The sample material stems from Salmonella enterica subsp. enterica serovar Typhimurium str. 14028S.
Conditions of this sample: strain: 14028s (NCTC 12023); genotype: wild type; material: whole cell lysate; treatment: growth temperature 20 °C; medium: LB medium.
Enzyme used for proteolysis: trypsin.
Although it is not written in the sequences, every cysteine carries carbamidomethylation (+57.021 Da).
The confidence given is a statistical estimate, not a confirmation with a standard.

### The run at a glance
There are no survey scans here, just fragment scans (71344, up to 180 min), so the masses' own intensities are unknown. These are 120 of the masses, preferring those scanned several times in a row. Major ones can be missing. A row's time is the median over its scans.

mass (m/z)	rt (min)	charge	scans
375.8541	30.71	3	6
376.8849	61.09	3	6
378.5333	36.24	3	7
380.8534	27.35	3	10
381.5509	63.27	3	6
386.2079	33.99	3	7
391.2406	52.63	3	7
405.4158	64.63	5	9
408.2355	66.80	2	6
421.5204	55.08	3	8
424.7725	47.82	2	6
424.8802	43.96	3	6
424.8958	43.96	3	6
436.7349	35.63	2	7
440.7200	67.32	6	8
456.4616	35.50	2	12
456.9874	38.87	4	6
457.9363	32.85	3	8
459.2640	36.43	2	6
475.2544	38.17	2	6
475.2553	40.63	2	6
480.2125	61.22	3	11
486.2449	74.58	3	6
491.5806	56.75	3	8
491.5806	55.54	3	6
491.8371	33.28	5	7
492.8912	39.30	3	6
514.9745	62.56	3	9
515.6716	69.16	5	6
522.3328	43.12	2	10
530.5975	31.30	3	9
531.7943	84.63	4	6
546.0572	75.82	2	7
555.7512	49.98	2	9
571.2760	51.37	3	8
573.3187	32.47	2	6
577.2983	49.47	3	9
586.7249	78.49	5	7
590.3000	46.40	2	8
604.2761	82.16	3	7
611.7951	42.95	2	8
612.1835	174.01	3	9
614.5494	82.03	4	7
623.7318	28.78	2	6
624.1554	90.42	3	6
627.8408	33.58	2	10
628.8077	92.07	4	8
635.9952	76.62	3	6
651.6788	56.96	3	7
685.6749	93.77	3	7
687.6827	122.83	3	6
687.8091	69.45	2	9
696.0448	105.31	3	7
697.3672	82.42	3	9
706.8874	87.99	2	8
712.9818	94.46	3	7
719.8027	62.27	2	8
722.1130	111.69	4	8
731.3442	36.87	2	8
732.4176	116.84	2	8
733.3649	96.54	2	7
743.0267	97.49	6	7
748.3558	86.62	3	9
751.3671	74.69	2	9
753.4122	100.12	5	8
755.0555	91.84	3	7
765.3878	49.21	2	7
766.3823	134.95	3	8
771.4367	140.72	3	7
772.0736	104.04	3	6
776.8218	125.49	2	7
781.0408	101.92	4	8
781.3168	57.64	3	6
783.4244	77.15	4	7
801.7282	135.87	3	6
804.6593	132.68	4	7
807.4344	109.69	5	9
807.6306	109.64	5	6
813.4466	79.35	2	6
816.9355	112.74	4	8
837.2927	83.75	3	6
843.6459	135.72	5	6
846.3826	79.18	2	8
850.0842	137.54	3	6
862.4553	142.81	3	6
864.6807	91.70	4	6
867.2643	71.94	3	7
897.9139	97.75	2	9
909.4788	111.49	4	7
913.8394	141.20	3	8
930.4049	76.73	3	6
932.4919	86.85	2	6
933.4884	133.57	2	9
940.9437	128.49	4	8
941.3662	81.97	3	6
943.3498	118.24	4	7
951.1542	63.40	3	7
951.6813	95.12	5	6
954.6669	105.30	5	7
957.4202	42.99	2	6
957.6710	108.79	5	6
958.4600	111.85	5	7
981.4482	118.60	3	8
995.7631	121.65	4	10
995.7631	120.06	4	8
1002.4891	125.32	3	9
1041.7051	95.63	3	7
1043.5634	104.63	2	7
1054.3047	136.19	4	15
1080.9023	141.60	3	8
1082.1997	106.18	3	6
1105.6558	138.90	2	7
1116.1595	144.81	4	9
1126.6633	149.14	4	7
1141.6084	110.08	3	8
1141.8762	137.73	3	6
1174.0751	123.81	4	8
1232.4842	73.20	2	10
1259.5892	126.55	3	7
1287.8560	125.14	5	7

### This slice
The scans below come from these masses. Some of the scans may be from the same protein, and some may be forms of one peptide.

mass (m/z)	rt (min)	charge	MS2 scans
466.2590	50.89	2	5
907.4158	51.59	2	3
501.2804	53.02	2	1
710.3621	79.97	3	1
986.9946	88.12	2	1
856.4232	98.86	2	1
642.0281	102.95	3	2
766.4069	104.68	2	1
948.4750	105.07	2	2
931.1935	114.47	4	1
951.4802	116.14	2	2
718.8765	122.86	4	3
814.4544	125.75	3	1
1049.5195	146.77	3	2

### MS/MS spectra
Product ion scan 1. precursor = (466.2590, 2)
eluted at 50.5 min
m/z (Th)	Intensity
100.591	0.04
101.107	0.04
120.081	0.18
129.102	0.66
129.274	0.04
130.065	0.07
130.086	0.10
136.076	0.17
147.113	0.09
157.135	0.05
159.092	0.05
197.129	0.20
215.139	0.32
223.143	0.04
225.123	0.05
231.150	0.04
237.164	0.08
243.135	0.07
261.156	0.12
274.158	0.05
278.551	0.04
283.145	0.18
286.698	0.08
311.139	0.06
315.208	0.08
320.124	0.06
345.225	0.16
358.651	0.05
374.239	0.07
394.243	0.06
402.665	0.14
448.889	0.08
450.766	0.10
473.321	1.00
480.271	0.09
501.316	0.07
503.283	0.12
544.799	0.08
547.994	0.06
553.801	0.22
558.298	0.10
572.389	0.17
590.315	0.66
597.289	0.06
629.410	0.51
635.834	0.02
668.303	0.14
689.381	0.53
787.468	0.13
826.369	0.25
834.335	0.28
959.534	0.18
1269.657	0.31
Sequence: EIVSELNK
Assignment confidence: 99%
Other possibilities: n/a
Fragment matches:
Imm-K	101.11
y1-H2O	129.10
y1-NH3	130.09
y1	147.11
a2	215.14
b2-H2O	225.12
b2	243.14
y2	261.16
y3	374.24
y4	503.28
y5	590.32
y6	689.38
Likely interfering peptide: KYFGDGTGVGLRK, 3+, precursor 466.59. Ions: y4 473.32, y5 572.39, y6 629.41, b6 668.30, b8 826.37, y12 1269.66

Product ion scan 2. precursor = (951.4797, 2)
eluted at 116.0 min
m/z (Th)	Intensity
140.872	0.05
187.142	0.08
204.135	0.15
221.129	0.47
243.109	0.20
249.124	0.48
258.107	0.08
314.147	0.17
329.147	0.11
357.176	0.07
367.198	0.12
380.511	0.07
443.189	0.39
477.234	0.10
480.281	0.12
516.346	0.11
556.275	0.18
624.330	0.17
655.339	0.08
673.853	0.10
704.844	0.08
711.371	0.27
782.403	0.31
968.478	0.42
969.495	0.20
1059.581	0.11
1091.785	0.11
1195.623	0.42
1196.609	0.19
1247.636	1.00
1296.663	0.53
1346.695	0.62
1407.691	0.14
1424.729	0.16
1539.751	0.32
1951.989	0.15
Sequence: none found
Part of the spectrum fits: TFLDQTGGLWASGSLYGK, 2+, precursor 950.98. Ions: y2 204.14, b2 249.12, y3 367.20, b4 477.23, y4 480.28, y7 711.37, y8 782.40, y9 968.48, y13 1296.66, y15 1539.75

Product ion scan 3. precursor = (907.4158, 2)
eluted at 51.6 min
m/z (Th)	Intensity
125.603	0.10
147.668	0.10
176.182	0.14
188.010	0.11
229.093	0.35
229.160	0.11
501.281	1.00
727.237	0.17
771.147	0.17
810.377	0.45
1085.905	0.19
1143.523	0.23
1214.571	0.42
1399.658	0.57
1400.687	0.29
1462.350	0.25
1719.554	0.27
Sequence: NNWGQAEQQQEPSAAR
Assignment confidence: 90%
Other possibilities: n/a
Fragment matches:
b2	229.09
y5	501.28
y10	1143.52
y11	1214.57
y13	1399.66

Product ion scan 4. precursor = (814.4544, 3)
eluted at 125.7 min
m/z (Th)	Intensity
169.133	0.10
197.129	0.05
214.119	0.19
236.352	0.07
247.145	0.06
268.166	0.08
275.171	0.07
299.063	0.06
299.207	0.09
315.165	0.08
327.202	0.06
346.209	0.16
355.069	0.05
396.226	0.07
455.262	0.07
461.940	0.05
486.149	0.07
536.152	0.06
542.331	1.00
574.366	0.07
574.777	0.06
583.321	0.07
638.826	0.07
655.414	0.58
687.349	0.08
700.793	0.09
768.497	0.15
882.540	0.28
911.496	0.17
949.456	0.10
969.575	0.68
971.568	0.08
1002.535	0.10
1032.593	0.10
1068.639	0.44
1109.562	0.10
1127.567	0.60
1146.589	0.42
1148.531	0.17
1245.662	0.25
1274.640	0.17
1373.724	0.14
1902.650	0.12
Sequence: AAAIQQTNLTDFVVSNILPVAQK
Assignment confidence: 99%
Other possibilities: n/a
Fragment matches:
int. PV-CO	169.13
int. PV	197.13
b3	214.12
int. FV	247.15
int. PVA	268.17
y2	275.17
a4	299.21
int. SNI	315.17
b4	327.20
y3	346.21
int. PVAQ	396.23
b5	455.26
y5	542.33
b6	583.32
y6	655.41
y7	768.50
y8	882.54
b9	911.50
y9	969.58
y10	1068.64
b11-H2O	1109.56
b11	1127.57
b12	1274.64

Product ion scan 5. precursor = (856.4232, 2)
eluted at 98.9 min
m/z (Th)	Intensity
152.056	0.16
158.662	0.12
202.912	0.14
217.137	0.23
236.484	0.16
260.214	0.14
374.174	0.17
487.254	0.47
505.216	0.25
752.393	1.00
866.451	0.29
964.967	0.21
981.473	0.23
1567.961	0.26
Sequence: MIMEILDNPPAPNEK
Assignment confidence: 90%
Other possibilities: n/a
Fragment matches:
a2	217.14
int. IME	374.17
y4	487.25
b4	505.22
y7	752.39
y8	866.45
y9	981.47

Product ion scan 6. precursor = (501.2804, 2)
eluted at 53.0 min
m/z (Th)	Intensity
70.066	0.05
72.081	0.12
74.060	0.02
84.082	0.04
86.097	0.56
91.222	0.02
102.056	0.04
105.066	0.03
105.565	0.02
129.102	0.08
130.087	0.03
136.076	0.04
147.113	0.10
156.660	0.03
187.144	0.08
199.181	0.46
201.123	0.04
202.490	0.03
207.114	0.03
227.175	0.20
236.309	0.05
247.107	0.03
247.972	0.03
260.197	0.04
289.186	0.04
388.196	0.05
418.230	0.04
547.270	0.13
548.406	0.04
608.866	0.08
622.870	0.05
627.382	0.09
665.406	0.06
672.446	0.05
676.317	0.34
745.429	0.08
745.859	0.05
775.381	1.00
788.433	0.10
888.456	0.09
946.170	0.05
Sequence: LLVEEEAAK
Assignment confidence: 99%
Other possibilities: n/a
Fragment matches:
Imm-V	72.08
Imm-K-NH3	84.08
Imm-L/I	86.10
Imm-E	102.06
y1-H2O	129.10
y1-NH3	130.09
y1	147.11
a2	199.18
y2-NH3	201.12
b2	227.18
y3	289.19
y7^2	388.20
y4	418.23
y5	547.27
y6	676.32
y7	775.38
y8	888.46

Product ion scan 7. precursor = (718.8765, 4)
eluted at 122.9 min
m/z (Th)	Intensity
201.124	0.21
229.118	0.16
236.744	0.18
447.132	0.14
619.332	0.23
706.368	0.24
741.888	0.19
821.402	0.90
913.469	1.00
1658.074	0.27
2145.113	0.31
Sequence: DLDEDIRGKDVLIVEDIIDSGNTLSK
Assignment confidence: 60%
Other possibilities: other (confidence 40%)
Fragment matches:
a2	201.12
b2	229.12
y6	619.33
y7	706.37
b13^2	741.89
y8	821.40
b16^2	913.47

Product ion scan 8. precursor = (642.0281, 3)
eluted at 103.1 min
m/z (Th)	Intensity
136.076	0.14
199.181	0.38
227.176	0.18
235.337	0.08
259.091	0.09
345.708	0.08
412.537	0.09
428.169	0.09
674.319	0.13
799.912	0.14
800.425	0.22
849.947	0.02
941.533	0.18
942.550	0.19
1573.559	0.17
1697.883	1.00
Sequence: LLVEEEAAKLVNPEELK
Assignment confidence: 60%
Other possibilities: other (confidence 40%)
Fragment matches:
a2	199.18
b2	227.18
int. EE	259.09
y14^2	799.91
y8	941.53
y15	1697.88

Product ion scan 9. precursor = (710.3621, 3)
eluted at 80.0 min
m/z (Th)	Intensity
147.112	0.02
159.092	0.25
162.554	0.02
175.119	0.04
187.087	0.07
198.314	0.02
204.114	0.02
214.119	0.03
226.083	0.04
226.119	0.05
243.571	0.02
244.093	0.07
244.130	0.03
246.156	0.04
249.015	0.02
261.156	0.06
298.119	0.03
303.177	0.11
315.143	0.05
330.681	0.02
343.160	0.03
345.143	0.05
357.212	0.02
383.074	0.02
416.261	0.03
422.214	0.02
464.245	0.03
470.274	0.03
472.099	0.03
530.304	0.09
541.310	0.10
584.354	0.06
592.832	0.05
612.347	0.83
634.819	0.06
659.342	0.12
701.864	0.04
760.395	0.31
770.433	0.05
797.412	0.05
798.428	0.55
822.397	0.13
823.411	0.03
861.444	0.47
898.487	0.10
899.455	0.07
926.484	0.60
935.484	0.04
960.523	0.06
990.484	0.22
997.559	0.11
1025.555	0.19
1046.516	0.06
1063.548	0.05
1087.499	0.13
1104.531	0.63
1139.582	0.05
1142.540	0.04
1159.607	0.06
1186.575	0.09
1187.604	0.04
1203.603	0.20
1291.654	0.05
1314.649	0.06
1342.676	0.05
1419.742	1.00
Sequence: RIAEAAWQVNETTENIGAR
Assignment confidence: 99%
Other possibilities: n/a
Fragment matches:
Imm-W	159.09
y1	175.12
int. VN	214.12
int. NE-H2O	226.08
int. NE	244.09
y2	246.16
y3	303.18
int. WQ	315.14
int. VNE	343.16
int. NET	345.14
y4	416.26
b4	470.27
y5	530.30
b5	541.31
a6	584.35
b6	612.35
b11^2	634.82
y6	659.34
y7	760.40
a7	770.43
b7	798.43
y8	861.44
a8	898.49
b8	926.48
y9	990.48
a9	997.56
b9	1025.56
y10-NH3	1087.50
y10	1104.53
y11-NH3	1186.58
y11	1203.60
Likely interfering peptide: KDIQLGEDFINK, 2+, precursor 710.38. Ions: y1 147.11, b2 244.13, y2 261.16, b3 357.21, y7 822.40, y8 935.48, b9 1046.52, y9 1063.55, b10 1159.61, y11 1291.65

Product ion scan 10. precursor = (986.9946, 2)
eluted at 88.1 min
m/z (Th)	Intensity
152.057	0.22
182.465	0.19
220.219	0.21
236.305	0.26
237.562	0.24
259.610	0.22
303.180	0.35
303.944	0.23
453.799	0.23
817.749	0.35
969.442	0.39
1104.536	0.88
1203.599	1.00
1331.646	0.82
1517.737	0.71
Against scan 9, this peptide measures about 156.09 Da lighter. The peaks in common include that scan's y3, y10 and y11.
Sequence: IAEAAWQVNETTENIGAR
Assignment confidence: 90%
Other possibilities: n/a
Fragment matches:
y3	303.18
y10	1104.54
y11	1203.60
y12	1331.65
y13	1517.74

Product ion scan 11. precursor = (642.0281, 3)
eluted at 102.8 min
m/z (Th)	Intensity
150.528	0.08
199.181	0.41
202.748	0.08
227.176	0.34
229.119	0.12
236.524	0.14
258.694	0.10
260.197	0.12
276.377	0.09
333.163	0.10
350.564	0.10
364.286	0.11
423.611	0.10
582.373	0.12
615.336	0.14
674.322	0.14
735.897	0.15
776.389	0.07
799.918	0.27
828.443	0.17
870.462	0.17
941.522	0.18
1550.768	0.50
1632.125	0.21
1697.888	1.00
Sequence: LLVEEEAAKLVNPEELK
Assignment confidence: 90%
Other possibilities: n/a
Fragment matches:
a2	199.18
b2	227.18
int. VE	229.12
y2	260.20
y5	615.34
y14^2	799.92
y7	828.44
y8	941.52
y15	1697.89

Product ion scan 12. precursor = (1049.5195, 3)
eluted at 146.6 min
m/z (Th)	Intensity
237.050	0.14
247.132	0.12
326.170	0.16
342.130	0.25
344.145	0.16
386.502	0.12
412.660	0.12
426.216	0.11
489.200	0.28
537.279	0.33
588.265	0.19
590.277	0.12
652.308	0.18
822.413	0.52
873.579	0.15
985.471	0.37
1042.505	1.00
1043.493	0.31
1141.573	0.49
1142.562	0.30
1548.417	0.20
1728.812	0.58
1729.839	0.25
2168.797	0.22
Sequence: EVDVPVEFVGFSIPDEFVVGYGIDYAQR
Assignment confidence: 90%
Other possibilities: n/a
Fragment matches:
int. PVE	326.17
int. PDE	342.13
b3	344.15
int. PDEF	489.20
y4	537.28
int. PDEFV	588.27
y5	652.31
y7	822.41
y8	985.47
y9	1042.51
p-H2O^3	1043.49
y10	1141.57
y15	1728.81

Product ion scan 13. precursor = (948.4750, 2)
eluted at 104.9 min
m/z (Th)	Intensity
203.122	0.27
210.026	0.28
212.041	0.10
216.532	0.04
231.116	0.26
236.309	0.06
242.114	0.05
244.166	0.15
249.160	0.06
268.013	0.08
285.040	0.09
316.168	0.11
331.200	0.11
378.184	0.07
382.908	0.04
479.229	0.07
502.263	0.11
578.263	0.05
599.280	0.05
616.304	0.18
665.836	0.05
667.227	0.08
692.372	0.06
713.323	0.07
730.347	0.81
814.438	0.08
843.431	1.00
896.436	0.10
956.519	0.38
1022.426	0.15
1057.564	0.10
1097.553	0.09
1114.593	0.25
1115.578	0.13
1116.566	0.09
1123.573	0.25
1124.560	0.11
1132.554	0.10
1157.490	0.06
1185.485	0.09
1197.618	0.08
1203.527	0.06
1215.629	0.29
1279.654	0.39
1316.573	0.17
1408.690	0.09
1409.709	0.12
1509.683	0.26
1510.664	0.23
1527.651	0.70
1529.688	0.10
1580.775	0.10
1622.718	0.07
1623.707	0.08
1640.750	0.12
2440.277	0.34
Sequence: ALMATEGVNIEFTDSGIK
Assignment confidence: 90%
Other possibilities: n/a
Fragment matches:
b3	316.17
b6-H2O	599.28
y8	896.44
y10	1123.57
y12	1279.65
y13	1408.69
y15	1580.78

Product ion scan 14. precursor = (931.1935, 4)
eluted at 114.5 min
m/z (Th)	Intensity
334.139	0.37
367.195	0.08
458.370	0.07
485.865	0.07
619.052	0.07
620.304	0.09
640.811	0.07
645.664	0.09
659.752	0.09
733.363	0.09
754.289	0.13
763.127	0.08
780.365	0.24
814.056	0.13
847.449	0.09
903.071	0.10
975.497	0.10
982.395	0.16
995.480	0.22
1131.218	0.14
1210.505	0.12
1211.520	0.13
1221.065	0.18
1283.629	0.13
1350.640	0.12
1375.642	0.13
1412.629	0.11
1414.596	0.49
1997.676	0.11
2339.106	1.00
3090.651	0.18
Sequence: unknown
Part of the spectrum fits: GEFIGFDIDLGNEM(ox)CK, 2+, precursor 930.91. Ions: b3 334.14, y6 754.29, y8 982.40, y10 1210.51, y12 1414.60

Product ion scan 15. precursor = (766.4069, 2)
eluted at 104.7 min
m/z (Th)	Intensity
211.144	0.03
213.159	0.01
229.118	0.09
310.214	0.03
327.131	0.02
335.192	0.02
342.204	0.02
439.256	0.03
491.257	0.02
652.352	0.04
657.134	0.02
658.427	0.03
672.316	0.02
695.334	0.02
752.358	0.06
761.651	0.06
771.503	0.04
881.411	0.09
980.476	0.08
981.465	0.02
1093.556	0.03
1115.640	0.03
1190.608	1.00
Sequence: DLLPLVEGCTVSTK
Assignment confidence: 99%
Other possibilities: n/a
Fragment matches:
int. LP	211.14
int. LV	213.16
b2	229.12
int. PLV	310.21
y3	335.19
b3	342.20
b4	439.26
y12^2	652.35
y6	695.33
y7	752.36
y8	881.41
y9	980.48
y10	1093.56
y11	1190.61

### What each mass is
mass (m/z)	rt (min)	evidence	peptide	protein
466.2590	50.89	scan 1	EIVSELNK	hslU
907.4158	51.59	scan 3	NNWGQAEQQQEPSAAR	hslU
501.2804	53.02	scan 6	LLVEEEAAK	hslU
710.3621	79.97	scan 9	RIAEAAWQVNETTENIGAR	hslU
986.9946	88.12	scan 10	IAEAAWQVNETTENIGAR	hslU
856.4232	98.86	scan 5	MIMEILDNPPAPNEK	tacA3
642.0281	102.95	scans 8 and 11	LLVEEEAAKLVNPEELK	hslU
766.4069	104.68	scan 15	DLLPLVEGCTVSTK	hslU
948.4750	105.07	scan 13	ALMATEGVNIEFTDSGIK	hslU
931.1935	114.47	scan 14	unassigned	-
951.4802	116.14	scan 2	unassigned	-
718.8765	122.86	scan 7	DLDEDIRGKDVLIVEDIIDSGNTLSK (uncertain)	hpt, if the peptide is right
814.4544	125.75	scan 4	AAAIQQTNLTDFVVSNILPVAQK	tacA3
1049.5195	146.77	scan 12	EVDVPVEFVGFSIPDEFVVGYGIDYAQR	hpt

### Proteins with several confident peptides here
- Scans 1, 3, 6, 9, 10, 11, 13 and 15: 8 peptides of ATP-dependent protease ATPase subunit HslU (hslU, O30911). These scans cover residues 8-15, 141-156, 224-240, 280-293 and 357-393 of its 443 residues. Scan 8 may belong here too.
- Scans 4 and 5: 2 peptides of Antitoxin TacA3 (tacA3, A0A0F6B5X3). These scans cover residues 30-52 and 69-83 of its 96 residues.